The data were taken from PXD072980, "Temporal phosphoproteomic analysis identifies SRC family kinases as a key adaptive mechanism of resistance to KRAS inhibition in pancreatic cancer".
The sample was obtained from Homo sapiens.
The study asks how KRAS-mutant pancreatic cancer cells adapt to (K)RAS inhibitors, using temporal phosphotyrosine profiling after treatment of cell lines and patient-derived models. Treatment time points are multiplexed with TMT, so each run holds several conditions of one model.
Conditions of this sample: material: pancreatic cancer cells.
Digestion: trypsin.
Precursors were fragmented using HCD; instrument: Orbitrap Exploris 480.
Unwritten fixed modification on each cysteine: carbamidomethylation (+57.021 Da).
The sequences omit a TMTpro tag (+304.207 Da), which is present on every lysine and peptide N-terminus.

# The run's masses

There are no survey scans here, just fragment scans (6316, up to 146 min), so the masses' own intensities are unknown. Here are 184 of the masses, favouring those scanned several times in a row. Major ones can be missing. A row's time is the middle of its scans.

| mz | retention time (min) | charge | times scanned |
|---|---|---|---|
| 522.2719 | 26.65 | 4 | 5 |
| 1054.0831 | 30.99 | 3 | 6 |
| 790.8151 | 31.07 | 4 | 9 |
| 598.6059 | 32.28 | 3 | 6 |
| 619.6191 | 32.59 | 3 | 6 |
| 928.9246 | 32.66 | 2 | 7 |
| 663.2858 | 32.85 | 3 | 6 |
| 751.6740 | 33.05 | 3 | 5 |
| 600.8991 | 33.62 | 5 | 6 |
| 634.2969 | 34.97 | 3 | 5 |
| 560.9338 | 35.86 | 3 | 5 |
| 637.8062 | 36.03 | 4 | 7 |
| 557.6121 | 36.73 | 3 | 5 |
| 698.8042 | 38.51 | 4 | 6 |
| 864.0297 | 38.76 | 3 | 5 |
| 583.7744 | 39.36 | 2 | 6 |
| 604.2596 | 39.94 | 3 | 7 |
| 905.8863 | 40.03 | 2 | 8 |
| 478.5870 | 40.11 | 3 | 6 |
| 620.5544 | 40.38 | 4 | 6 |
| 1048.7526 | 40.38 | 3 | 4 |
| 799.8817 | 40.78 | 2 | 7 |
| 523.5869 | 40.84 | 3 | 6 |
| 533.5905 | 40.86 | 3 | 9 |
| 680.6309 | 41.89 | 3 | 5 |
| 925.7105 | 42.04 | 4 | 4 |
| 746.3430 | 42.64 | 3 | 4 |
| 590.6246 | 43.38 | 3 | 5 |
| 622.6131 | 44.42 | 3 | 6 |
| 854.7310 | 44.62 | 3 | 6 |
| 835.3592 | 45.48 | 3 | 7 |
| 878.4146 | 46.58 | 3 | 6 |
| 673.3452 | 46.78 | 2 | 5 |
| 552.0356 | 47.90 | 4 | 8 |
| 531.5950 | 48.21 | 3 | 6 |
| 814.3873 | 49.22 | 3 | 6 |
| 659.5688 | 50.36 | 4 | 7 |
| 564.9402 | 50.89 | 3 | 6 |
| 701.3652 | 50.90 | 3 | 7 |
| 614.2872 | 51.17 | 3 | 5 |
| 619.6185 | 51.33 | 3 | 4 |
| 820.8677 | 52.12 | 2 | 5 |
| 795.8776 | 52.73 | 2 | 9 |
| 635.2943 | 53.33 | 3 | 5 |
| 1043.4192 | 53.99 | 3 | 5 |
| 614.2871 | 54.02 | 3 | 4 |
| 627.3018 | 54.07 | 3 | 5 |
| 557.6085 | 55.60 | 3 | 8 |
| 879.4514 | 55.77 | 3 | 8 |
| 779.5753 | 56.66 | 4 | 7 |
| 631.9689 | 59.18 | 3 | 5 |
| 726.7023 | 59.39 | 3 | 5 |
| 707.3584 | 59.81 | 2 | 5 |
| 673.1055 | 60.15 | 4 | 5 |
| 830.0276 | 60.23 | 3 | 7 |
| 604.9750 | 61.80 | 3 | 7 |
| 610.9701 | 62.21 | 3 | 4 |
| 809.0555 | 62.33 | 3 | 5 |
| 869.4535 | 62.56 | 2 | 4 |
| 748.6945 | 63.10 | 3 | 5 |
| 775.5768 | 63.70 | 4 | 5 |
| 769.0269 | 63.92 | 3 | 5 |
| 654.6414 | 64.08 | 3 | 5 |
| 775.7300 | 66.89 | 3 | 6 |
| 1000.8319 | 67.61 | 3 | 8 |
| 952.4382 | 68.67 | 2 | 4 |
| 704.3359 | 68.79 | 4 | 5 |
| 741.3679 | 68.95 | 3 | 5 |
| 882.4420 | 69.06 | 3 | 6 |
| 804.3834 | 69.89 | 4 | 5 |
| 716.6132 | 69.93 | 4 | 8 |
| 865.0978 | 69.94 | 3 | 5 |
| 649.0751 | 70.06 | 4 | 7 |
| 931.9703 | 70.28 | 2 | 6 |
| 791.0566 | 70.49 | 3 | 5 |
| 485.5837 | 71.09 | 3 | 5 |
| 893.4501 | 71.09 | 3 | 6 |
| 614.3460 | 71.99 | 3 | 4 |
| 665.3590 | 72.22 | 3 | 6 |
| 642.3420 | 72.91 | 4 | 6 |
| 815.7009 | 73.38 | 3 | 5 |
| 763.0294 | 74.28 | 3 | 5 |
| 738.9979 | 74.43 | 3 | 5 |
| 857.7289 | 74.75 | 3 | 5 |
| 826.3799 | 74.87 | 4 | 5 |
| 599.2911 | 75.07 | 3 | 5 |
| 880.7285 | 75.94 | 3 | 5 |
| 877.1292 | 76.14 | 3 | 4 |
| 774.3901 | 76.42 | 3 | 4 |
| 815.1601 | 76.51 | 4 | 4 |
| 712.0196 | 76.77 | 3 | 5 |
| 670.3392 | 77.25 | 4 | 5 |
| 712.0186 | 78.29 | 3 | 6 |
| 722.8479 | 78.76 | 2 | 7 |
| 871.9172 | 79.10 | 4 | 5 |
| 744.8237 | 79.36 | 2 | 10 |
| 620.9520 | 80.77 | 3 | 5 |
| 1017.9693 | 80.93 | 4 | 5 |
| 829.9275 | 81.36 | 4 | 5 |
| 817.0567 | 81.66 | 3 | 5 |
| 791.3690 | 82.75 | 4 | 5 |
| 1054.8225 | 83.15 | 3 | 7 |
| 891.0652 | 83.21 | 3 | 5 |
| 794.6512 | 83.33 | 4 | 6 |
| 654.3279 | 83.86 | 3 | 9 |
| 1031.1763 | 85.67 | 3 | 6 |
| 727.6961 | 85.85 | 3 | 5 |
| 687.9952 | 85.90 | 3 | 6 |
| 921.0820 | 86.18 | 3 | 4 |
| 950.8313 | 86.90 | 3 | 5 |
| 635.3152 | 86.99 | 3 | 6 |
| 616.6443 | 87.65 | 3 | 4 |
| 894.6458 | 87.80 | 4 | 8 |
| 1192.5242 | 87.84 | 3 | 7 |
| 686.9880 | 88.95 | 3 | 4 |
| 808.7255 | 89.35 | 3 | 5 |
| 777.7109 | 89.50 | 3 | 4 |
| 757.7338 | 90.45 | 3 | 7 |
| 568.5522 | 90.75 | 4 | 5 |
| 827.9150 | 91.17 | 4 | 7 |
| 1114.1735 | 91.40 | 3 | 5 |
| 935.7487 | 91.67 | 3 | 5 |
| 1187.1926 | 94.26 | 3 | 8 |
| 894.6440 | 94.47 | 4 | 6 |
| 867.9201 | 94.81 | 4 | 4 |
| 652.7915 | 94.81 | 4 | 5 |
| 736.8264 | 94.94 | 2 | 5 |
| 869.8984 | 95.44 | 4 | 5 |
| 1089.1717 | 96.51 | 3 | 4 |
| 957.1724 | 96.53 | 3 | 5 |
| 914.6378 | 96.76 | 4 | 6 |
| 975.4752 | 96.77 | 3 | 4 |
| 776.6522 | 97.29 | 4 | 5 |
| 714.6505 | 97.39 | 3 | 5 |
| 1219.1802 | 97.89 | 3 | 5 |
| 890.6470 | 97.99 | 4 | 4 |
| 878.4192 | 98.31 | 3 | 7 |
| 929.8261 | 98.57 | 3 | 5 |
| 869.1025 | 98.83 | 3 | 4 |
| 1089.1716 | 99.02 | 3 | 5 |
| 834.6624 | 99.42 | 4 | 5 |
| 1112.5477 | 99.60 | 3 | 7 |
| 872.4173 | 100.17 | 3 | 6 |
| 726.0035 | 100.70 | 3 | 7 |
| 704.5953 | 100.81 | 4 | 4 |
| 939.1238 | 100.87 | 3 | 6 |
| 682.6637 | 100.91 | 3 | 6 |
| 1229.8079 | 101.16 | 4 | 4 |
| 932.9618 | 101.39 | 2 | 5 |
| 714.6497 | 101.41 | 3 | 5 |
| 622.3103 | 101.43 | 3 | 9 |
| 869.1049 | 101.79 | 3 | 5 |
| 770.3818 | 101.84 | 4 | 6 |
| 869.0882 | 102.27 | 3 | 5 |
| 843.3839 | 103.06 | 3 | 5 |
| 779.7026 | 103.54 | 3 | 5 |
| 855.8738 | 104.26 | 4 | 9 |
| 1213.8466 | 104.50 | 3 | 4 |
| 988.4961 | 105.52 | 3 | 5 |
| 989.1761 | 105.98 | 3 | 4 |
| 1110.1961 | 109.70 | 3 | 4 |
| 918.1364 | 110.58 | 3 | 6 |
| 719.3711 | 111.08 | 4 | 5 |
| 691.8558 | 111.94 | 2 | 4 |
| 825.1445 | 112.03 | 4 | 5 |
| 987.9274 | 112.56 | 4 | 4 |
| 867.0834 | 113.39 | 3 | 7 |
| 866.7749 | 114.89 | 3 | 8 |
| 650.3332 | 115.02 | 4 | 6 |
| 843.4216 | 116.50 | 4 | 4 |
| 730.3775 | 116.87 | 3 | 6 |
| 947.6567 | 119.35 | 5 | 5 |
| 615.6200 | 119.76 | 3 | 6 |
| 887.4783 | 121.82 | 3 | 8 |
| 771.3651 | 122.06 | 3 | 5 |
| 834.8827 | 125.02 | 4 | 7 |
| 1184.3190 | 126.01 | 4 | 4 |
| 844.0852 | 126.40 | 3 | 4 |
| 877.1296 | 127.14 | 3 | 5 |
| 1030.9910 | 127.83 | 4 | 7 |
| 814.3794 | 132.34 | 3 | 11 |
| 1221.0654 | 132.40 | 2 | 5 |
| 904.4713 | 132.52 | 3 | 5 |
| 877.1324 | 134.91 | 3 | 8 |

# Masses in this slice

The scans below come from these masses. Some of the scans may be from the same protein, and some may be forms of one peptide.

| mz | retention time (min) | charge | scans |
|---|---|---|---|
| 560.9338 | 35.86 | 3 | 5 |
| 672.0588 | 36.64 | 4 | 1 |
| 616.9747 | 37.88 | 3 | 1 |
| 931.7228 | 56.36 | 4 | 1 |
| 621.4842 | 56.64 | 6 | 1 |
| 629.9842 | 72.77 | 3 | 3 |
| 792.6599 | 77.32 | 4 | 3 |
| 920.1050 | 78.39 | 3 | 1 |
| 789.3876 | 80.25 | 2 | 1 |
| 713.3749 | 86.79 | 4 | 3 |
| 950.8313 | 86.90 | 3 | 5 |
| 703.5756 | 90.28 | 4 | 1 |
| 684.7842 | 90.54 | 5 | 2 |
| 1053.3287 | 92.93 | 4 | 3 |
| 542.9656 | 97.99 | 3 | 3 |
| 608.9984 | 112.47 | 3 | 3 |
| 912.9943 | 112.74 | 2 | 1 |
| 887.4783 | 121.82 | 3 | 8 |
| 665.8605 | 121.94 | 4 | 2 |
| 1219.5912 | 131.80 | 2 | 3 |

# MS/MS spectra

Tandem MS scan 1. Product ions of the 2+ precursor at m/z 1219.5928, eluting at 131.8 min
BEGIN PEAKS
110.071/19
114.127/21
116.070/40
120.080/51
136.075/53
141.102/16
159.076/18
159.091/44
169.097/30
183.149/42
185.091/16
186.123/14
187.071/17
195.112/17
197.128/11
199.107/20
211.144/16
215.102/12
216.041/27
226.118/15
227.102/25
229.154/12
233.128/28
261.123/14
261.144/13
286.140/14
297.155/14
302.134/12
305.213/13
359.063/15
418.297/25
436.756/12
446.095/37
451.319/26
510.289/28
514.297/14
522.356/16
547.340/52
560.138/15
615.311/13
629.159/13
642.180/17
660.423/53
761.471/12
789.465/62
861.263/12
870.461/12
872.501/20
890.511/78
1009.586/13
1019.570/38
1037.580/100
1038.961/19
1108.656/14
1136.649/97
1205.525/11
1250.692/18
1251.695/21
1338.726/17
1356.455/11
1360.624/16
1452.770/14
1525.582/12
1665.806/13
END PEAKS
Candidate peptides:
1. LELETFVNSNSDY[+79.9663]VDVLP - 45%
2. LELETFVNS[+79.9663]NSDYVDVLP - 30%
3. LELETFVNSNS[+79.9663]DYVDVLP - 25%
These differ only in where the modification sits.
From: SH2 domain-containing protein 1B (SH2D1B, O14796)
Peak identities for the leading candidate: y1 (116.07); imm(F) (120.08); imm(Y) (136.08); y2-H2O (211.14); int(VD) (215.10); imm(Y(ph)) (216.04); y2 (229.15); intact tag (305.21); int(DY[+79.9663]) (359.06); b1 (418.30); int(SDY[+79.9663]) (446.10); b2 (547.34); int(NSDY[+79.9663]) (560.14); b3 (660.42); a4 (761.47); b4 (789.47); b5-H2O (872.50); b5 (890.51); a6 (1009.59); b6-H2O (1019.57); b6 (1037.58); a7 (1108.66); b7 (1136.65); b8 (1250.69); b8 13C (1251.70)

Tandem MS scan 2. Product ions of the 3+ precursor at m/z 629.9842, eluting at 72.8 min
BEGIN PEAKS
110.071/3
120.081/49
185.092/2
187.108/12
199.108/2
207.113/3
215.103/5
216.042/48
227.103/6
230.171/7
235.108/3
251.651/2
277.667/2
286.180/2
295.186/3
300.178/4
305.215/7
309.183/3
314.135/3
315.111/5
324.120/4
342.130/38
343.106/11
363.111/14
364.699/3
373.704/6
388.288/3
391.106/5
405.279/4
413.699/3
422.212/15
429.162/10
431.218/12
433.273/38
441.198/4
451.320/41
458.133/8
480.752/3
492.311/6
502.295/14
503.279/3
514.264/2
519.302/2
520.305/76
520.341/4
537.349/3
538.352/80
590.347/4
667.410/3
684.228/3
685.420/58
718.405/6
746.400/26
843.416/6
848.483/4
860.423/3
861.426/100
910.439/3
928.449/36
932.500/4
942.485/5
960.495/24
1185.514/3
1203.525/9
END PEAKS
Candidate peptides:
1. QSPEDVY[+79.9663]FSK - 99%
From: Ephrin type-A receptor 2 (EPHA2, P29317)
Peak identities: imm(F) (120.08); int(SP) (185.09); int(DV-CO) (187.11); int(PE-CO) (199.11); int(FS-CO) (207.11); int(DV) (215.10); imm(Y(ph)) (216.04); int(PE) (227.10); int(FS) (235.11); intact tag (305.22); int(SPE) (314.14); int(VY[+79.9663]-CO) (315.11); int(PED-H2O) (324.12); int(PED) (342.13); int(VY[+79.9663]) (343.11); int(Y[+79.9663]F-CO) (363.11); int(Y[+79.9663]F) (391.11); a1 (405.28); int(SPED) (429.16); b1 (433.27); int(PEDV) (441.20); y1 (451.32); int(DVY[+79.9663]) (458.13); a2 (492.31); b2-H2O (502.30); b2-NH3 (503.28); y5²⁺ (514.26); b2 (520.31); y2-H2O (520.34); y2 (538.35); y3-H2O (667.41); int(PEDVY[+79.9663]) (684.23); y3 (685.42); a4 (718.41); b4 (746.40); b5-H2O (843.42); b5 (861.43); y4-H2O (910.44); y4 (928.45); a6 (932.50); b6-H2O (942.49); b6 (960.50); b7-H2O (1185.51); b7 (1203.53)

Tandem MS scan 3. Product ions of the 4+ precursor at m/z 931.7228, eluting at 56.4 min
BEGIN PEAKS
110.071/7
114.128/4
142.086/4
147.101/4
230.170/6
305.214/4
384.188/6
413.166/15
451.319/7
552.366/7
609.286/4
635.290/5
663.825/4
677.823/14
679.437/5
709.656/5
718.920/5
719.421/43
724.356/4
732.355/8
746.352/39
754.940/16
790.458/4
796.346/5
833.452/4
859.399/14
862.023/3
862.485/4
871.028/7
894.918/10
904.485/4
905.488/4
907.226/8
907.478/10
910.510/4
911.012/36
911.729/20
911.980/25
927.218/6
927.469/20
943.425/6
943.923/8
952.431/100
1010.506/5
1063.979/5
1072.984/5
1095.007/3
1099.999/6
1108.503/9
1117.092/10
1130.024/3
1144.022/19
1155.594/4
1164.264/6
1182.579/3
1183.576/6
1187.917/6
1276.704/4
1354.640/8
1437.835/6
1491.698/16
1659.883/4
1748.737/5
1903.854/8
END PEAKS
Candidate peptides:
1. YCRPESQEHPEADPGSAAPY[+79.9663]LKTK - 99%
From: Signal transducer and activator of transcription 3 (STAT3, P40763)
Peak identities: imm(H) (110.07); intact tag (305.21); int(PGSAA) (384.19); int(PEAD) (413.17); y1 (451.32); y2 (552.37); b13³⁺ (635.29); b8²⁺ (677.82); y6²⁺ (719.42); b9²⁺ (746.35); y7²⁺ (754.94); y8²⁺ (790.46); b11²⁺ (859.40); y10²⁺ (862.49); b12²⁺ (894.92); prec-H3PO4⁴⁺ (907.23); prec-H3PO4⁴⁺ 13C (907.48); y11²⁺ (911.01); prec-H2O⁴⁺ (927.22); prec-NH3⁴⁺ (927.47); b13-H2O²⁺ (943.43); b13-NH3²⁺ (943.92); b13²⁺ (952.43); b5 (1010.51); b16-H2O²⁺ (1063.98); b16²⁺ (1072.98); b17-NH3²⁺ (1100.00); b17²⁺ (1108.50); y15²⁺ (1117.09); b18²⁺ (1144.02); b8 (1354.64); y6 (1437.84); b9 (1491.70); b13 (1903.85)

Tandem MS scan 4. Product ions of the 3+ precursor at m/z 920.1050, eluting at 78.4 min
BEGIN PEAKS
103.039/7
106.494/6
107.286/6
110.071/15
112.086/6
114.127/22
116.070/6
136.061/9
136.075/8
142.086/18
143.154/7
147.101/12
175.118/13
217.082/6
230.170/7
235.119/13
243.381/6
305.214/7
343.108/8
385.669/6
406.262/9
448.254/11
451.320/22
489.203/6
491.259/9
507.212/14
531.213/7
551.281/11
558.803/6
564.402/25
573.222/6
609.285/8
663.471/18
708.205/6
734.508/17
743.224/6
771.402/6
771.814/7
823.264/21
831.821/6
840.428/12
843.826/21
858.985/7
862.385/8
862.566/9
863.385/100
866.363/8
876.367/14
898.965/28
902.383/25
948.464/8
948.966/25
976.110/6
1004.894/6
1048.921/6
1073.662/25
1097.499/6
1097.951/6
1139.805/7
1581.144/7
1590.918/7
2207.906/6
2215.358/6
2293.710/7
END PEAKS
Candidate peptides:
1. TY[+79.9663]VDPHTY[+79.9663]EDPNQAVLK - 95%
From: Ephrin type-A receptor 2 (EPHA2, P29317)
Peak identities: imm(H) (110.07); imm(Y) (136.08); intact tag (305.21); b1 (406.26); y1 (451.32); y2 (564.40); y3 (663.47); y4 (734.51); int(PHTY[+79.9663]ED) (823.26); y5 (862.57); b4 (863.39); y13²⁺ (948.46); y7 (1073.66); b6 (1097.50); b15²⁺ (1097.95)

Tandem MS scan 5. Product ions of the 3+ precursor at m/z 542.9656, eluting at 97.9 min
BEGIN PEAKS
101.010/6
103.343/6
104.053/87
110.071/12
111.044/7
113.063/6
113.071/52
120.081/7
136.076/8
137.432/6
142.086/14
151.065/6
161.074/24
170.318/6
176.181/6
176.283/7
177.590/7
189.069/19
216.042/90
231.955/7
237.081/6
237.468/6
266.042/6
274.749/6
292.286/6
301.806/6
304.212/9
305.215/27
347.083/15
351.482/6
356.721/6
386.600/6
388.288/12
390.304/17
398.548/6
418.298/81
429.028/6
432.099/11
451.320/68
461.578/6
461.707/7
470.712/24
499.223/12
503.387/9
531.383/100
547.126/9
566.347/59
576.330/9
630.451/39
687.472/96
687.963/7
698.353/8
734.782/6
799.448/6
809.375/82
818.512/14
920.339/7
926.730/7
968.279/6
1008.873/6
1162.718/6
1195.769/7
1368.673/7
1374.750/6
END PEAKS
Candidate peptides:
1. ILVGMY[+79.9663]DK - 99%
From: Breast cancer anti-estrogen resistance protein 1 (BCAR1, P56945)
Peak identities: imm(M) (104.05); imm(Y) (136.08); int(GM-CO) (161.07); int(GM) (189.07); imm(Y(ph)) (216.04); intact tag (305.22); a1 (390.30); b1 (418.30); int(GMY[+79.9663]) (432.10); y1 (451.32); y4-H2O²⁺ (461.71); y4²⁺ (470.71); y5²⁺ (499.22); a2 (503.39); b2 (531.38); int(GMY[+79.9663]D) (547.13); y2 (566.35); b3 (630.45); b4 (687.47); y3 (809.38); b5 (818.51)

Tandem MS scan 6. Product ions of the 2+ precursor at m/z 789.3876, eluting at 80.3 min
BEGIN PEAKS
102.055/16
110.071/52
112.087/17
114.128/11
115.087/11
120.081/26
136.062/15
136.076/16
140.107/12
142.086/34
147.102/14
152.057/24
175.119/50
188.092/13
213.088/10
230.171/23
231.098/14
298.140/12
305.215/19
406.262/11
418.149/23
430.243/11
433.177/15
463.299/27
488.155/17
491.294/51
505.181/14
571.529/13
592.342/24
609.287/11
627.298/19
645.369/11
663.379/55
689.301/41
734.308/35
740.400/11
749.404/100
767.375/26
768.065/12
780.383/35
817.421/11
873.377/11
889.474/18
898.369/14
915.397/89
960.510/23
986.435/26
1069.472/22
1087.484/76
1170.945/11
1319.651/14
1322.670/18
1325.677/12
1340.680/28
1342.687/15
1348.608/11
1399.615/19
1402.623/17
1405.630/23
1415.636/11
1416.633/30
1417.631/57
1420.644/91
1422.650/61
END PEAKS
Candidate peptides:
1. WTAPEAISY[+79.9663]R - 99%
From: Ephrin type-A receptor 2 (EPHA2, P29317)
Peak identities: imm(E) (102.06); imm(R-NH3) (112.09); imm(Y) (136.08); y1 (175.12); int(APE) (298.14); intact tag (305.22); y2 (418.15); a1 (463.30); y3-NH3 (488.16); b1 (491.29); y3 (505.18); b2 (592.34); b3-H2O (645.37); b3 (663.38); y5 (689.30); prec-H3PO4²⁺ (740.40); prec-H2O²⁺ (780.38); b5 (889.47); y7-NH3 (898.37); y7 (915.40); b6 (960.51); y8 (986.44); y9-H2O (1069.47); y9 (1087.48)

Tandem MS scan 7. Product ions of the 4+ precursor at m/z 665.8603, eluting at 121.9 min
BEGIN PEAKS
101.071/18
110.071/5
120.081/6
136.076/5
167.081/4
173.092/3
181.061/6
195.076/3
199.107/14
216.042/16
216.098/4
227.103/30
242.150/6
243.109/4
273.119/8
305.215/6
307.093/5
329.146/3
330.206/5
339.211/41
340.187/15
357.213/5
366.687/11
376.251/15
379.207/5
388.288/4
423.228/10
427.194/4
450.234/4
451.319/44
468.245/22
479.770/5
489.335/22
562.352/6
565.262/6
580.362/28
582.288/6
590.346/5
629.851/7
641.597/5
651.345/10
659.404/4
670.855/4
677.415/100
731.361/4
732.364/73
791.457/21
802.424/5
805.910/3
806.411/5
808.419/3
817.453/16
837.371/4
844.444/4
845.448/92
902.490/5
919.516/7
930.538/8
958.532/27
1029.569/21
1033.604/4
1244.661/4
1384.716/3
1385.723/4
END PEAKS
Candidate peptides:
1. ALY[+79.9663]LIATNGTPELQNPEK - 99%
From: Serine/threonine-protein kinase PAK 2 (PAK2, Q13177) (or a close relative)
Peak identities: imm(Q) (101.07); imm(Y) (136.08); int(AT) (173.09); int(TP) (199.11); imm(Y(ph)) (216.04); int(TN) (216.10); int(PE) (227.10); int(LQ) (242.15); int(QN) (243.11); int(TNG) (273.12); intact tag (305.22); y3-H2O²⁺ (330.21); y3²⁺ (339.21); int(PEL) (340.19); b1 (376.25); y1 (451.32); int(PELQ) (468.25); b2 (489.34); y2-H2O (562.35); y2 (580.36); int(PELQN) (582.29); y8²⁺ (629.85); y3-H2O (659.40); y3 (677.42); b3 (732.36); y4 (791.46); a4 (817.45); b4 (845.45); y5-NH3 (902.49); y5 (919.52); a5 (930.54); b5 (958.53); b6 (1029.57); b8 (1244.66); b10-H2O (1384.72); b10-H2O 13C (1385.72)

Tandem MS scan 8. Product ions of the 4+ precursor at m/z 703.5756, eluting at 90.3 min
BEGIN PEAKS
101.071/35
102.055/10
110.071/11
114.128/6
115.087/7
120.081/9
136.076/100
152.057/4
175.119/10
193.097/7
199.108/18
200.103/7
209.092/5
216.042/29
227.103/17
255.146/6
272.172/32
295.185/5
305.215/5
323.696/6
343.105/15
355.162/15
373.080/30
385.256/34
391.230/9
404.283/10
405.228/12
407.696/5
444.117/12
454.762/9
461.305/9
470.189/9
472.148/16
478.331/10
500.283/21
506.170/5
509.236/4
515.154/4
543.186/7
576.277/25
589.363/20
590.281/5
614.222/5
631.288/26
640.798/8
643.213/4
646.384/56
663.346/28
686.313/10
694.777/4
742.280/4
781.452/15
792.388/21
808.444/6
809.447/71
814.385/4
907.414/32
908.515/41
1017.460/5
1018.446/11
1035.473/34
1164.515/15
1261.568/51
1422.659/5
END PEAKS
Candidate peptides:
1. VGQGYVY[+79.9663]EAAQPEQDEYDIPR - 99%
From: Breast cancer anti-estrogen resistance protein 1 (BCAR1, P56945)
Peak identities: imm(Q) (101.07); imm(E) (102.06); imm(Y) (136.08); y1 (175.12); int(PE-CO) (199.11); int(AQ) (200.10); int(PE-H2O) (209.09); imm(Y(ph)) (216.04); int(PE) (227.10); y2-NH3 (255.15); y2 (272.17); intact tag (305.22); int(VY[+79.9663]) (343.11); int(QPE) (355.16); int(Y[+79.9663]E) (373.08); y3 (385.26); b1 (404.28); int(Y[+79.9663]EA) (444.12); b2 (461.31); int(PEQD) (470.19); int(VY[+79.9663]E) (472.15); y4 (500.28); int(YVY[+79.9663]) (506.17); y8-H2O²⁺ (509.24); int(Y[+79.9663]EAA) (515.15); int(VY[+79.9663]EA) (543.19); b3 (589.36); y10²⁺ (631.29); b4 (646.38); y5 (663.35); y11-H2O²⁺ (686.31); a5 (781.45); y6 (792.39); b5 (809.45); y7 (907.41); b6 (908.52); y8-H2O (1017.46); y8-NH3 (1018.45); y8 (1035.47); y9 (1164.52); y10 (1261.57); b10 (1422.66)

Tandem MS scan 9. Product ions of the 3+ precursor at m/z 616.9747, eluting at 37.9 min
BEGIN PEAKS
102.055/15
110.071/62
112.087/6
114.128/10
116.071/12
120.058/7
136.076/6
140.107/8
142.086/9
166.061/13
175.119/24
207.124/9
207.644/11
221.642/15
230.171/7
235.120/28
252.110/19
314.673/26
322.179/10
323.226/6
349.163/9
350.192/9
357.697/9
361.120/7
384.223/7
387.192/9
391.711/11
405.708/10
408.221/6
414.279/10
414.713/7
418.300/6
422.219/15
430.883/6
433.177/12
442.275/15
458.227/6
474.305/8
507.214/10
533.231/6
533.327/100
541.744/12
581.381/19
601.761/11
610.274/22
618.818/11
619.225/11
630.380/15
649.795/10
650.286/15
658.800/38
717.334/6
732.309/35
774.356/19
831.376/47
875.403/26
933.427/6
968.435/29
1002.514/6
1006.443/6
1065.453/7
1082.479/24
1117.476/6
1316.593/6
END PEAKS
Candidate peptides:
1. LDPHNHVLY[+79.9663]SNR - 99%
From: Stress-induced-phosphoprotein 1 (STIP1, P31948)
Peak identities: imm(H) (110.07); imm(R-NH3) (112.09); imm(Y) (136.08); y1 (175.12); int(PH-CO) (207.12); int(PH) (235.12); int(HN) (252.11); int(PHN) (349.16); b4²⁺ (384.22); b1 (418.30); y8-NH3²⁺ (533.23); b2 (533.33); y8²⁺ (541.74); y9-NH3²⁺ (601.76); y9²⁺ (610.27); y4 (619.23); b3 (630.38); y10-H2O²⁺ (649.80); y10-NH3²⁺ (650.29); y10²⁺ (658.80); y5 (732.31); y6 (831.38); y7 (968.44); y8-NH3 (1065.45); y8 (1082.48); y10 (1316.59)

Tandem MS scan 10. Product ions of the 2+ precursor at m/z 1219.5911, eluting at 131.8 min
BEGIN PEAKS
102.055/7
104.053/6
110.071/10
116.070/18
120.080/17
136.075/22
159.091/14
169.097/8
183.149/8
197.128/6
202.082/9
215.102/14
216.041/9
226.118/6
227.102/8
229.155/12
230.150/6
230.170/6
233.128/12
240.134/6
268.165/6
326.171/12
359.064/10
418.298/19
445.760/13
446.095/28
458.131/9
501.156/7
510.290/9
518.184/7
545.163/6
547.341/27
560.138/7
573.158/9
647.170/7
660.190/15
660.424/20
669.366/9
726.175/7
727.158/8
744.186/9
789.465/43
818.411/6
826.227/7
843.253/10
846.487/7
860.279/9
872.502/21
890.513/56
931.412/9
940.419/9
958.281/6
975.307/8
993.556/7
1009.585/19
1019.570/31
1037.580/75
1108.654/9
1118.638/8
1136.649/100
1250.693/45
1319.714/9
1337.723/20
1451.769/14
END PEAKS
Candidate peptides:
1. LELETFVNSNSDY[+79.9663]VDVLP - 50%
2. LELETFVNSNS[+79.9663]DYVDVLP - 45%
These differ only in where the modification sits.
From: SH2 domain-containing protein 1B (SH2D1B, O14796)
Peak identities for the leading candidate: imm(E) (102.06); y1 (116.07); imm(F) (120.08); imm(Y) (136.08); int(NS) (202.08); int(VD) (215.10); imm(Y(ph)) (216.04); y2 (229.16); int(DY[+79.9663]) (359.06); b1 (418.30); int(SDY[+79.9663]) (446.10); int(DY[+79.9663]V) (458.13); int(SDY[+79.9663]V) (545.16); b2 (547.34); int(NSDY[+79.9663]) (560.14); int(DY[+79.9663]VD) (573.16); b3 (660.42); b4 (789.47); b5-H2O (872.50); b5 (890.51); a6 (1009.59); b6-H2O (1019.57); b6 (1037.58); a7 (1108.65); b7-H2O (1118.64); b7 (1136.65); b8 (1250.69); b9-H2O (1319.71); b9 (1337.72); b10 (1451.77)

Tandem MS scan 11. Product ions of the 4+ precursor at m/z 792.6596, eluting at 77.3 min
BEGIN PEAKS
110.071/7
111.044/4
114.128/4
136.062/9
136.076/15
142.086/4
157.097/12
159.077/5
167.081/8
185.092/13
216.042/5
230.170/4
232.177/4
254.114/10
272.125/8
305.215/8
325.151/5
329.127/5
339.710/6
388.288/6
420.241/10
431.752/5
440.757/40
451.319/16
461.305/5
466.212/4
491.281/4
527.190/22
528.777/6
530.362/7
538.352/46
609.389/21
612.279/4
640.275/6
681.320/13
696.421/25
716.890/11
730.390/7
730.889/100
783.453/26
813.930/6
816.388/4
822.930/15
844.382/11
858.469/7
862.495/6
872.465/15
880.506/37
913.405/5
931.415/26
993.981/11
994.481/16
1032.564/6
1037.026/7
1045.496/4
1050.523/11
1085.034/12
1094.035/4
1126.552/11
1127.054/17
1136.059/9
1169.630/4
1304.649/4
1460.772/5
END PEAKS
Candidate peptides:
1. DTCYSPKPSVY[+79.9663]LSTPSSASK - 99%
From: CD2-associated protein (CD2AP, Q9Y5K6)
Peak identities: imm(Y) (136.08); int(SP-CO) (157.10); int(SA) (159.08); int(SP-H2O) (167.08); int(SP) (185.09); imm(Y(ph)) (216.04); int(PSS-H2O) (254.11); int(PSS) (272.13); intact tag (305.22); y4-H2O²⁺ (339.71); b1 (420.24); y6-H2O²⁺ (431.75); y6²⁺ (440.76); y1 (451.32); y7²⁺ (491.28); int(PSVY[+79.9663]) (527.19); int(PK) (530.36); y2 (538.35); y3 (609.39); int(PSVY[+79.9663]L) (640.28); b3 (681.32); y4 (696.42); b7²⁺ (730.89); y5 (783.45); b9-H2O²⁺ (813.93); a4 (816.39); b9²⁺ (822.93); b4 (844.38); y6-H2O (862.50); b10²⁺ (872.47); y6 (880.51); b5-H2O (913.41); b5 (931.42); b11²⁺ (993.98); b11²⁺ 13C (994.48); b12²⁺ (1050.52); b13-H2O²⁺ (1085.03); b13²⁺ (1094.04); b14-NH3²⁺ (1136.06); b7 (1460.77)

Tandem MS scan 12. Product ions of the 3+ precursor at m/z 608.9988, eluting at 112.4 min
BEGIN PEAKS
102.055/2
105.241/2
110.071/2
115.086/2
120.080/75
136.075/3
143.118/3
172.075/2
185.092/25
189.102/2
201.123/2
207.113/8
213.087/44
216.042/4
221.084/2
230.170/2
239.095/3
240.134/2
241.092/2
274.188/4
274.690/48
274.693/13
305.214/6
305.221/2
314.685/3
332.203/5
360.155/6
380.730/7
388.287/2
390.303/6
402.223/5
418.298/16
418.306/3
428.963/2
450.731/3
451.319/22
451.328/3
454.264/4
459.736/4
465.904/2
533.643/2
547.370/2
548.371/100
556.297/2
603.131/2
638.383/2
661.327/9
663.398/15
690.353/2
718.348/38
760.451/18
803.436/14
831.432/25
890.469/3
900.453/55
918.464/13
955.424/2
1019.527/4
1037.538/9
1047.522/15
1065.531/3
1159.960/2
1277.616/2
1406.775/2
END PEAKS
Candidate peptides:
1. IY[+79.9663]GISFPDPK - 99%
From: Threonine--tRNA ligase 1, cytoplasmic (TARS1, P26639)
Peak identities: imm(F) (120.08); imm(Y) (136.08); int(PD-CO) (185.09); int(IS) (201.12); int(PD) (213.09); imm(Y(ph)) (216.04); y2²⁺ (274.69); intact tag (305.21); y3²⁺ (332.20); int(FPD) (360.16); y4²⁺ (380.73); a1 (390.30); b1 (418.30); y1 (451.32); y5²⁺ (454.26); y2 (548.37); b2 (661.33); y3 (663.40); a3 (690.35); b3 (718.35); y4 (760.45); a4 (803.44); b4 (831.43); a5 (890.47); b5-H2O (900.45); b5 (918.46); a6 (1037.54); b6-H2O (1047.52); b6 (1065.53); b8 (1277.62)

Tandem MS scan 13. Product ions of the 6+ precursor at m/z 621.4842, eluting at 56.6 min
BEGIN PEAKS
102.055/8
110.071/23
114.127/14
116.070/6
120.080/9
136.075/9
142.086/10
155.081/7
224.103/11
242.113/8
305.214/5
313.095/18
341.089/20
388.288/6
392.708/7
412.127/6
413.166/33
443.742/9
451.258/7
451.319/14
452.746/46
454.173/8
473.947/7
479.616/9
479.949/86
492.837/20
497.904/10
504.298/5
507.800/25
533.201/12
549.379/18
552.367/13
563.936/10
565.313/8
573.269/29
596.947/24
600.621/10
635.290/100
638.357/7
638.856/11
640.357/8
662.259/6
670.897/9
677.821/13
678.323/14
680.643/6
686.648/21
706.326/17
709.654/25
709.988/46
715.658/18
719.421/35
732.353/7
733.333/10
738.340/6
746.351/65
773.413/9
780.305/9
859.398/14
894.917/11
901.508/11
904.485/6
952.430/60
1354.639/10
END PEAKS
Same neutral mass as scan 3, in a different charge state and at about the same time. The peaks in common include that scan's b9²⁺, b11²⁺, b12²⁺, b13²⁺, b13³⁺, y1, y2 and y6²⁺.
Candidate peptides:
1. YCRPESQEHPEADPGSAAPY[+79.9663]LKTK - 98%
From: Signal transducer and activator of transcription 3 (STAT3, P40763)
Peak identities: imm(E) (102.06); imm(H) (110.07); imm(Y) (136.08); int(PG) (155.08); int(PGS-H2O) (224.10); int(PGS) (242.11); intact tag (305.21); int(PY[+79.9663]-CO) (313.10); int(PY[+79.9663]) (341.09); b3²⁺ (392.71); int(APY[+79.9663]) (412.13); int(PEAD) (413.17); y1 (451.32); int(PY[+79.9663]L) (454.17); y6³⁺ (479.95); y3²⁺ (492.84); b9³⁺ (497.90); y4²⁺ (549.38); y2 (552.37); b11³⁺ (573.27); b12³⁺ (596.95); b13³⁺ (635.29); y5²⁺ (670.90); b8²⁺ (677.82); b8²⁺ 13C (678.32); b15³⁺ (686.65); b16³⁺ (715.66); y6²⁺ (719.42); b9²⁺ (746.35); b11²⁺ (859.40); b12²⁺ (894.92); b13²⁺ (952.43); b8 (1354.64)

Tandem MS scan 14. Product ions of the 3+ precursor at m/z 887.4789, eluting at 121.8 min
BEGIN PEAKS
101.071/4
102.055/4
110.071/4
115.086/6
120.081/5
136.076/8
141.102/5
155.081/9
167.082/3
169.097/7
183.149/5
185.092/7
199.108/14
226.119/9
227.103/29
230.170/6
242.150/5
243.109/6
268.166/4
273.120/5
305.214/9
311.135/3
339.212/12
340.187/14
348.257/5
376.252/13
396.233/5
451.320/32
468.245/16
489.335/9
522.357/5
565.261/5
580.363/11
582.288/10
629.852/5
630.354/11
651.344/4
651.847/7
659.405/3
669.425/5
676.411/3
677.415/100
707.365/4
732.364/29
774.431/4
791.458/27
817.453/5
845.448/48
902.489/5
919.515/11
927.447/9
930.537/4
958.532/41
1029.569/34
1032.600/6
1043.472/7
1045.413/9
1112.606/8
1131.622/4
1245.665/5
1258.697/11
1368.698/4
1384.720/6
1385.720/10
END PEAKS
The same neutral mass as scan 7, at another charge and at about the same time. The peaks in common include that scan's b6, y1, y2, y3, y3²⁺, y4, y5 and y8²⁺.
Candidate peptides:
1. ALY[+79.9663]LIATNGTPELQNPEK - 99%
From: Serine/threonine-protein kinase PAK 2 (PAK2, Q13177) (or a close relative)
Peak identities: imm(Q) (101.07); imm(E) (102.06); imm(Y) (136.08); int(TP) (199.11); int(PE) (227.10); int(LQ) (242.15); int(QN) (243.11); int(TNG) (273.12); intact tag (305.21); y3²⁺ (339.21); int(PEL) (340.19); a1 (348.26); b1 (376.25); y4²⁺ (396.23); y1 (451.32); int(PELQ) (468.25); b2 (489.34); y2 (580.36); int(PELQN) (582.29); y8²⁺ (629.85); y3-H2O (659.41); y3 (677.42); b3 (732.36); y4-NH3 (774.43); y4 (791.46); a4 (817.45); b4 (845.45); y5-NH3 (902.49); y5 (919.52); a5 (930.54); b5 (958.53); b6 (1029.57); y6 (1032.60); b7-H2O (1112.61); y8 (1258.70); b10-H2O (1384.72); b10-H2O 13C (1385.72)

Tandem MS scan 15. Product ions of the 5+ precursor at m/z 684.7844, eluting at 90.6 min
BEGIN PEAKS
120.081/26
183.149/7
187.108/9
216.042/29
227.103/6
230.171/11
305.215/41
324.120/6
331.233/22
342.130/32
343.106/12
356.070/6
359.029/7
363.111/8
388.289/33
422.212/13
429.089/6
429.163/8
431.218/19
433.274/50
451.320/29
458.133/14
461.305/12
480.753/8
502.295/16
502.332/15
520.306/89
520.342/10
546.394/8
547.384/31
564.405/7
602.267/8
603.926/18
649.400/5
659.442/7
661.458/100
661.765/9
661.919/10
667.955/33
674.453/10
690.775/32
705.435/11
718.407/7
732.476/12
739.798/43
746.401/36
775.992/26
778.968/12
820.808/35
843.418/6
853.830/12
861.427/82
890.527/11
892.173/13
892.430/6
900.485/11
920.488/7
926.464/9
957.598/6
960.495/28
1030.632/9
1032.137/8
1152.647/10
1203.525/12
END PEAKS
Compared with scan 2, this peptide measures about 1531.95 Da heavier. Recurring here: that scan's b1, b2, b4, b5, b6, b7 and y1.
Candidate peptides:
1. QSPEDVY[+79.9663]FSKSEQLKPLK - 98%
From: Ephrin type-A receptor 2 (EPHA2, P29317)
Peak identities: imm(F) (120.08); imm(Y(ph)) (216.04); int(PE) (227.10); intact tag (305.22); int(PED-H2O) (324.12); y3²⁺ (331.23); int(PED) (342.13); int(VY[+79.9663]) (343.11); int(SPED) (429.16); b1 (433.27); y1 (451.32); int(DVY[+79.9663]) (458.13); b2-H2O (502.30); int(SK-H2O) (502.33); b2 (520.31); int(SK) (520.34); y2-H2O (546.39); y4²⁺ (547.38); y2 (564.41); y5²⁺ (603.93); y6-NH3²⁺ (659.44); y3 (661.46); y9³⁺ (661.77); y6²⁺ (667.96); int(QLK) (674.45); y10³⁺ (690.78); a4 (718.41); y7²⁺ (732.48); y11³⁺ (739.80); b4 (746.40); y8²⁺ (775.99); y12³⁺ (820.81); b5-H2O (843.42); y13³⁺ (853.83); b5 (861.43); y14³⁺ (892.17); b15³⁺ (920.49); b10-H2O²⁺ (926.46); b6 (960.50); b7 (1203.53)

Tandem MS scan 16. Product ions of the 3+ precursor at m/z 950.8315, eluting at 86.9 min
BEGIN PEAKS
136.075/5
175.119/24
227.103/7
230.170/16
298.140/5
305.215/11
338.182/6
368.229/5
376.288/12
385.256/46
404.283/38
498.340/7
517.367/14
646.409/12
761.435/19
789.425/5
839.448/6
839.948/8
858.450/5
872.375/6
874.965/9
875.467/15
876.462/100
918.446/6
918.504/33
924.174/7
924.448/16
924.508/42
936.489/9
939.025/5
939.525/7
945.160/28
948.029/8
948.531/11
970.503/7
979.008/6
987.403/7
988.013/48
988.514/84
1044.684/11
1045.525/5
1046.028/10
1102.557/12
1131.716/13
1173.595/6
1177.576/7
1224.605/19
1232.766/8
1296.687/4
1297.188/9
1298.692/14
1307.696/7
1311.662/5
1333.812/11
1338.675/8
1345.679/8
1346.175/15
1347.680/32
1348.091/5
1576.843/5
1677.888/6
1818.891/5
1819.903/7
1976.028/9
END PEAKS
Candidate peptides:
1. VLEDDPEATY[+79.9663]TTSGGKIPIR - 98%
From: Ephrin type-A receptor 2 (EPHA2, P29317)
Peak identities: imm(Y) (136.08); y1 (175.12); int(PE) (227.10); int(PEA) (298.14); intact tag (305.22); y3-NH3 (368.23); a1 (376.29); y3 (385.26); b1 (404.28); y4 (498.34); b2 (517.37); b3 (646.41); b4 (761.44); y12²⁺ (839.45); y12²⁺ 13C (839.95); b5-H2O (858.45); y13²⁺ (874.97); y13²⁺ 13C (875.47); b5 (876.46); prec-NH3³⁺ (945.16); y15-H2O²⁺ (979.01); y15²⁺ (988.01); y15²⁺ 13C (988.51); y7 (1044.68); y16²⁺ (1045.53); y16²⁺ 13C (1046.03); b7 (1102.56); y8 (1131.72); b8 (1173.60); b17-H2O²⁺ (1224.61); y9 (1232.77); y10 (1333.81); b19²⁺ (1338.68); y11 (1576.84); y12 (1677.89)

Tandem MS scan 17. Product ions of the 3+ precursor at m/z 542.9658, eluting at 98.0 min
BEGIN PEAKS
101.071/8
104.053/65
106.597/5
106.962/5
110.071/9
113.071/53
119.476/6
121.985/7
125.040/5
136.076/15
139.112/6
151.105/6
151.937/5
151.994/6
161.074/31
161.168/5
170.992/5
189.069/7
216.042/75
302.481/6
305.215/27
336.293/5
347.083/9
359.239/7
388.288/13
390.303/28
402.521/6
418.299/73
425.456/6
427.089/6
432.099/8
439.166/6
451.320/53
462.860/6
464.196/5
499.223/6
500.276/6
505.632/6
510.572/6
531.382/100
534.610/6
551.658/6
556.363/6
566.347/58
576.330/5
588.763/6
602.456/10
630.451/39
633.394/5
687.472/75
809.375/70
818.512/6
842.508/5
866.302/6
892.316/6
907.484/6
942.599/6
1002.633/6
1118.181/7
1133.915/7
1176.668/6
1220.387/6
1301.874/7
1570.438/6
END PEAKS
The same precursor as scan 5 and at about the same time. Shared peaks include scan 5's b2, b3, b4, b5, y1, y2, y3 and y5²⁺.
Candidate peptides:
1. ILVGMY[+79.9663]DK - 99%
From: Breast cancer anti-estrogen resistance protein 1 (BCAR1, P56945)
Peak identities: imm(M) (104.05); imm(Y) (136.08); int(GM-CO) (161.07); int(GM) (189.07); imm(Y(ph)) (216.04); intact tag (305.22); a1 (390.30); b1 (418.30); int(GMY[+79.9663]) (432.10); y1 (451.32); y5²⁺ (499.22); b2 (531.38); y2 (566.35); a3 (602.46); b3 (630.45); b4 (687.47); y3 (809.38); b5 (818.51)

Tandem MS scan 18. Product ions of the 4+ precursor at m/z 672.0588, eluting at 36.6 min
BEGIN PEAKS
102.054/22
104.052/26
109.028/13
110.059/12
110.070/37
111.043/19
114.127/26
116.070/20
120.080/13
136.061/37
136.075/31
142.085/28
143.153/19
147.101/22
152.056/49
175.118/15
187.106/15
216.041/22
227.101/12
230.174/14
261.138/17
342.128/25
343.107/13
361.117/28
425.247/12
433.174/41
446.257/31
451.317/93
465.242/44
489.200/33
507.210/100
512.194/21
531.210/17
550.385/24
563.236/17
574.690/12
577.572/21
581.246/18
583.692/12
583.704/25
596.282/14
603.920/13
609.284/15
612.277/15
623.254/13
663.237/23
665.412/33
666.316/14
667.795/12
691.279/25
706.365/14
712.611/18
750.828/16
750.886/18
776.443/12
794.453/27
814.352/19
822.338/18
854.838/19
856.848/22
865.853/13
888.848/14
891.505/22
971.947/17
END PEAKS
Candidate peptides:
1. CMM[+15.9949]AQY[+79.9663]NRHDSPEDVK - 50%
2. CM[+15.9949]MAQY[+79.9663]NRHDSPEDVK - 45%
3. CM[+15.9949]MAQYNRHDS[+79.9663]PEDVK - 5%
These differ only in where the modification sits.
From: Stress-induced-phosphoprotein 1 (STIP1, P31948)
Peak identities for the leading candidate: imm(E) (102.05); imm(M) (104.05); imm(H) (110.07); imm(Y) (136.08); imm(Y(ph)) (216.04); int(PED) (342.13); y5²⁺ (446.26); y1 (451.32); b1 (465.24); y2 (550.39); b2 (596.28); y3 (665.41); prec-NH3⁴⁺ (667.80); b14³⁺ (712.61); y10²⁺ (750.89); y4-H2O (776.44); y4 (794.45); b4 (814.35); b11-H2O²⁺ (888.85); y5 (891.51); y13²⁺ (971.95)

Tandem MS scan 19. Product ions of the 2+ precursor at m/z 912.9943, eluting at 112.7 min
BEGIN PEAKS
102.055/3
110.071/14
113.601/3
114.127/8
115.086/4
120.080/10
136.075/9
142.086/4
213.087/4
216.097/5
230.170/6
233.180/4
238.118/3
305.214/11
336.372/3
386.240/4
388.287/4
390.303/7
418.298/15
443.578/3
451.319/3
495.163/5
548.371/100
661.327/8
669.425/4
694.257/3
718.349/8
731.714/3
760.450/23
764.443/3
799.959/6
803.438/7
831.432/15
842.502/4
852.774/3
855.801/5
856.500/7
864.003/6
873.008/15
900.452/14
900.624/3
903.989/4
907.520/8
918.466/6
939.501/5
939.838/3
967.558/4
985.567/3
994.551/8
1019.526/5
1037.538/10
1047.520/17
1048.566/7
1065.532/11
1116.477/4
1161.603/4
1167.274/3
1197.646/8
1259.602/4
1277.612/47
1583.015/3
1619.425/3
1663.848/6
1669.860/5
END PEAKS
Same neutral mass as scan 12, at another charge and at about the same time. Recurring here: that scan's b3, b4, b5, b6, b8, y1, y2 and y4.
Candidate peptides:
1. IY[+79.9663]GISFPDPK - 99%
From: Threonine--tRNA ligase 1, cytoplasmic (TARS1, P26639)
Peak identities: imm(F) (120.08); imm(Y) (136.08); int(PD) (213.09); intact tag (305.21); a1 (390.30); b1 (418.30); y1 (451.32); y2 (548.37); b2 (661.33); b3 (718.35); y4 (760.45); a4 (803.44); b4 (831.43); prec-H3PO4²⁺ (864.00); b5-H2O (900.45); prec-H2O²⁺ (903.99); y5 (907.52); b5 (918.47); y6 (994.55); a6 (1037.54); b6-H2O (1047.52); b6 (1065.53); b8-H2O (1259.60); b8 (1277.61)

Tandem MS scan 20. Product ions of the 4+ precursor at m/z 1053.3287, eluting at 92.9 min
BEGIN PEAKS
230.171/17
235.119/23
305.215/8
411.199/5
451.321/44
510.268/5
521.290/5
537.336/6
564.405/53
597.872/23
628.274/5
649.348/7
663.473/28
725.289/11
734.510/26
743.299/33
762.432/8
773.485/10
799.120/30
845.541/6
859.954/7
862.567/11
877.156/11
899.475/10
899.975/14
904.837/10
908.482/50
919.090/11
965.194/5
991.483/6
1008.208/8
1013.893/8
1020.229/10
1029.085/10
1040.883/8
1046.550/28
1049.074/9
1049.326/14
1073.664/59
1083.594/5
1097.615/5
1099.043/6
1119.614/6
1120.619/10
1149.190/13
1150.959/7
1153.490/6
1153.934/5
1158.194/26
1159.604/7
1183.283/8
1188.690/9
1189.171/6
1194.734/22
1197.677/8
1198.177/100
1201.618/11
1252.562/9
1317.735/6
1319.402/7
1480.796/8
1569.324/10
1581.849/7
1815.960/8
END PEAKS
Against scan 4, this peptide measures about 1451.99 Da heavier. Recurring here: that scan's y1, y2, y3, y4, y5 and y7.
Candidate peptides:
1. SEQLKPLKTY[+79.9663]VDPHTYEDPNQAVLK - 65%
2. SEQLKPLKT[+79.9663]YVDPHTYEDPNQAVLK - 30%
These differ only in where the modification sits.
From: Ephrin type-A receptor 2 (EPHA2, P29317)
Peak identities for the leading candidate: int(PH) (235.12); intact tag (305.22); int(PNQA) (411.20); y1 (451.32); int(PNQAV) (510.27); b2 (521.29); y7²⁺ (537.34); y2 (564.41); b5²⁺ (597.87); int(PHTYE) (628.27); b3 (649.35); y3 (663.47); y4 (734.51); int(PHTYED) (743.30); b4 (762.43); b12³⁺ (799.12); y5-NH3 (845.54); y12²⁺ (859.95); y5 (862.57); b14³⁺ (877.16); y13-H2O²⁺ (899.48); y13-NH3²⁺ (899.98); y13²⁺ (908.48); b8²⁺ (919.09); b16³⁺ (965.19); b17³⁺ (1008.21); b18³⁺ (1046.55); prec-NH3⁴⁺ (1049.07); prec-NH3⁴⁺ 13C (1049.33); y7 (1073.66); b21³⁺ (1159.60); b22³⁺ (1183.28); y8 (1188.69); b12-H2O²⁺ (1189.17); b5 (1194.73); b12²⁺ (1198.18); y9 (1317.74); y10 (1480.80); b18²⁺ (1569.32); y11 (1581.85); y13 (1815.96)

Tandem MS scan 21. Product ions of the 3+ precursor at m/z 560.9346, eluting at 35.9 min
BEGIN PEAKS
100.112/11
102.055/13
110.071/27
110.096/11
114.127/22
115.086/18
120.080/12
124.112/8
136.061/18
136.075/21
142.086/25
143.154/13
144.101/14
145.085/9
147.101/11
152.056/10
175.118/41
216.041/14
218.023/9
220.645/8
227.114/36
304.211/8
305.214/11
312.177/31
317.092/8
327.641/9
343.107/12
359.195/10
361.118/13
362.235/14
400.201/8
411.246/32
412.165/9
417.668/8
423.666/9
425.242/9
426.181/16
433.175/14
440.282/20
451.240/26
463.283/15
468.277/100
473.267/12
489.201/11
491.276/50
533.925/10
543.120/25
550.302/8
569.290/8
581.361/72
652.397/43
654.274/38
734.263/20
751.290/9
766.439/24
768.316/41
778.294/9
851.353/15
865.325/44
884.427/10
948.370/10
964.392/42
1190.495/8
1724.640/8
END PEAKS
Candidate peptides:
1. YLANM[+15.9949]NY[+79.9663]VHR - 99%
From: Ephrin type-A receptor 2 (EPHA2, P29317)
Peak identities: imm(H) (110.07); imm(Y) (136.08); y1 (175.12); imm(Y(ph)) (216.04); intact tag (305.21); y2 (312.18); y4²⁺ (327.64); int(Y[+79.9663]V) (343.11); y3 (411.25); a1 (440.28); b1 (468.28); b2 (581.36); b3 (652.40); y4 (654.27); y5-NH3 (751.29); b4 (766.44); y5 (768.32); y6-CH4SO (851.35)

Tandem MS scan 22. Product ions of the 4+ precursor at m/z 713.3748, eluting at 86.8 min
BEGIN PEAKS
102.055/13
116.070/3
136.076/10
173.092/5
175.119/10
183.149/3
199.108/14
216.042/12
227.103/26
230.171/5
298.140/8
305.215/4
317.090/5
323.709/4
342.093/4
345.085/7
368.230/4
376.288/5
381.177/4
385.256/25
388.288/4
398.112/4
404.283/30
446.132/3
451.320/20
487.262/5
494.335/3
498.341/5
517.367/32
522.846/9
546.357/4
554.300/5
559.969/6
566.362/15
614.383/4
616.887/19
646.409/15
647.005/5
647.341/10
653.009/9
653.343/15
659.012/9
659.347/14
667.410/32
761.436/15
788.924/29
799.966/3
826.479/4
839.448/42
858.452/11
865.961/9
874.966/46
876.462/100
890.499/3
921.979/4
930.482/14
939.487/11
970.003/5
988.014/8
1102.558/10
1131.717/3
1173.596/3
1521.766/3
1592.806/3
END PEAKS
The same neutral mass as scan 16, in a different charge state and at about the same time. Shared peaks include that scan's b8, y1, y3, y4, y8, y12²⁺, y13²⁺ and y15²⁺.
Candidate peptides:
1. VLEDDPEATY[+79.9663]TTSGGKIPIR - 99%
From: Ephrin type-A receptor 2 (EPHA2, P29317)
Peak identities: imm(E) (102.06); imm(Y) (136.08); int(AT) (173.09); y1 (175.12); int(PE-CO) (199.11); imm(Y(ph)) (216.04); int(PE) (227.10); int(PEA) (298.14); intact tag (305.22); int(TY[+79.9663]-CO) (317.09); int(TY[+79.9663]) (345.09); y3-NH3 (368.23); a1 (376.29); y3 (385.26); b1 (404.28); int(TY[+79.9663]T) (446.13); y6²⁺ (494.34); y4 (498.34); b2 (517.37); y7²⁺ (522.85); y12³⁺ (559.97); y8²⁺ (566.36); y9²⁺ (616.89); b3 (646.41); y15³⁺ (659.01); y15³⁺ 13C (659.35); y10²⁺ (667.41); b4 (761.44); y11²⁺ (788.92); y12²⁺ (839.45); b5-H2O (858.45); y13-H2O²⁺ (865.96); y13²⁺ (874.97); b5 (876.46); y14-H2O²⁺ (930.48); y14²⁺ (939.49); y15²⁺ (988.01); b7 (1102.56); y8 (1131.72); b8 (1173.60)

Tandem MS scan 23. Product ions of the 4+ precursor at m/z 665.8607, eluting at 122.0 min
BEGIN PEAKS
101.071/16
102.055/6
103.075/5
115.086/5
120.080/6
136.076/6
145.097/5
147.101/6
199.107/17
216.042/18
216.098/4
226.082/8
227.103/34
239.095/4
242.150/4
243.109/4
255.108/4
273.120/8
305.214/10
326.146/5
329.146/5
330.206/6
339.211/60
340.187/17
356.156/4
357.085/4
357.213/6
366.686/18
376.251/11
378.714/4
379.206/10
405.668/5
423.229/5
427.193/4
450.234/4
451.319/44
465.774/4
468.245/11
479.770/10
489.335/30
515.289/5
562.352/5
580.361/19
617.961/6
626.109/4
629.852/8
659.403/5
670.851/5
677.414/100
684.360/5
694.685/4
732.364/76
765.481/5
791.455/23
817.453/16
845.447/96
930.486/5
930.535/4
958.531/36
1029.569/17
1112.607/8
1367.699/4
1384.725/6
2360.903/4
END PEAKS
Same neutral mass as scan 14, at another charge and at about the same time. The peaks in common include scan 14's b5, b6, y1, y2, y3, y3²⁺, y4 and y8²⁺.
Candidate peptides:
1. ALY[+79.9663]LIATNGTPELQNPEK - 99%
From: Serine/threonine-protein kinase PAK 2 (PAK2, Q13177) (or a close relative)
Peak identities: imm(Q) (101.07); imm(E) (102.06); imm(Y) (136.08); int(TP) (199.11); imm(Y(ph)) (216.04); int(TN) (216.10); int(PE) (227.10); int(LQ) (242.15); int(QN) (243.11); int(TNG-H2O) (255.11); int(TNG) (273.12); intact tag (305.21); y3-H2O²⁺ (330.21); y3²⁺ (339.21); int(PEL) (340.19); b1 (376.25); y1 (451.32); int(PELQ) (468.25); b2 (489.34); y2-H2O (562.35); y2 (580.36); y8²⁺ (629.85); y3-H2O (659.40); y3 (677.41); b3 (732.36); y4 (791.46); a4 (817.45); b4 (845.45); a5 (930.54); b5 (958.53); b6 (1029.57); b7-H2O (1112.61); b10-H2O (1384.73)

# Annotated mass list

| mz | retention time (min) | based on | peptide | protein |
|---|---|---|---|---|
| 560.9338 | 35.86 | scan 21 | YLANM[+15.9949]NY[+79.9663]VHR | EPHA2 |
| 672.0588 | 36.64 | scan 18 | CMM[+15.9949]AQY[+79.9663]NRHDSPEDVK (site uncertain) | STIP1 |
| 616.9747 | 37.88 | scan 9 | LDPHNHVLY[+79.9663]SNR | STIP1 |
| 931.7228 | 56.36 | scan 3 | YCRPESQEHPEADPGSAAPY[+79.9663]LKTK | STAT3 |
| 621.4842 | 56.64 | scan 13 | YCRPESQEHPEADPGSAAPY[+79.9663]LKTK | STAT3 |
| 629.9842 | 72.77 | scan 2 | QSPEDVY[+79.9663]FSK | EPHA2 |
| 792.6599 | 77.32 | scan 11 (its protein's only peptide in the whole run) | DTCYSPKPSVY[+79.9663]LSTPSSASK | CD2AP (rests on one peptide) |
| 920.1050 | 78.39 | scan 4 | TY[+79.9663]VDPHTY[+79.9663]EDPNQAVLK | EPHA2 |
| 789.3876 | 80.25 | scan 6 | WTAPEAISY[+79.9663]R | EPHA2 |
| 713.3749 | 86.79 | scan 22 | VLEDDPEATY[+79.9663]TTSGGKIPIR | EPHA2 |
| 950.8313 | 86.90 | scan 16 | VLEDDPEATY[+79.9663]TTSGGKIPIR | EPHA2 |
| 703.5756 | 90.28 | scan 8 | VGQGYVY[+79.9663]EAAQPEQDEYDIPR | BCAR1 |
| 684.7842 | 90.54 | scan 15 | QSPEDVY[+79.9663]FSKSEQLKPLK | EPHA2 |
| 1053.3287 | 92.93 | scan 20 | SEQLKPLKTY[+79.9663]VDPHTYEDPNQAVLK (site uncertain) | EPHA2 |
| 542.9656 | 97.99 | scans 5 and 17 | ILVGMY[+79.9663]DK | BCAR1 |
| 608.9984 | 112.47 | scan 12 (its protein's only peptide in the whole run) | IY[+79.9663]GISFPDPK | TARS1 (rests on one peptide) |
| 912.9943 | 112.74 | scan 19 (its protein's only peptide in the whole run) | IY[+79.9663]GISFPDPK | TARS1 (rests on one peptide) |
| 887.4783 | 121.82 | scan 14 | ALY[+79.9663]LIATNGTPELQNPEK | PAK2 (or a close relative) |
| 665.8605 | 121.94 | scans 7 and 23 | ALY[+79.9663]LIATNGTPELQNPEK | PAK2 (or a close relative) |
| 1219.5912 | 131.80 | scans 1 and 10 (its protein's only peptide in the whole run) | LELETFVNSNSDY[+79.9663]VDVLP (site uncertain) | SH2D1B (rests on one peptide) |

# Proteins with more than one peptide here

- Scans 2, 4, 6, 15, 16, 20, 21 and 22: 7 peptides of Ephrin type-A receptor 2 (EPHA2, P29317). These scans cover residues 569-603, 729-738 and 763-792 of its 976 residues.
- Scans 5, 8 and 17: 2 peptides of Breast cancer anti-estrogen resistance protein 1 (BCAR1, P56945). These scans cover residues 62-69 and 218-238 of its 870 residues.
- Scans 9 and 18: 2 peptides of Stress-induced-phosphoprotein 1 (STIP1, P31948). These scans cover residues 33-44 and 471-486 of its 543 residues.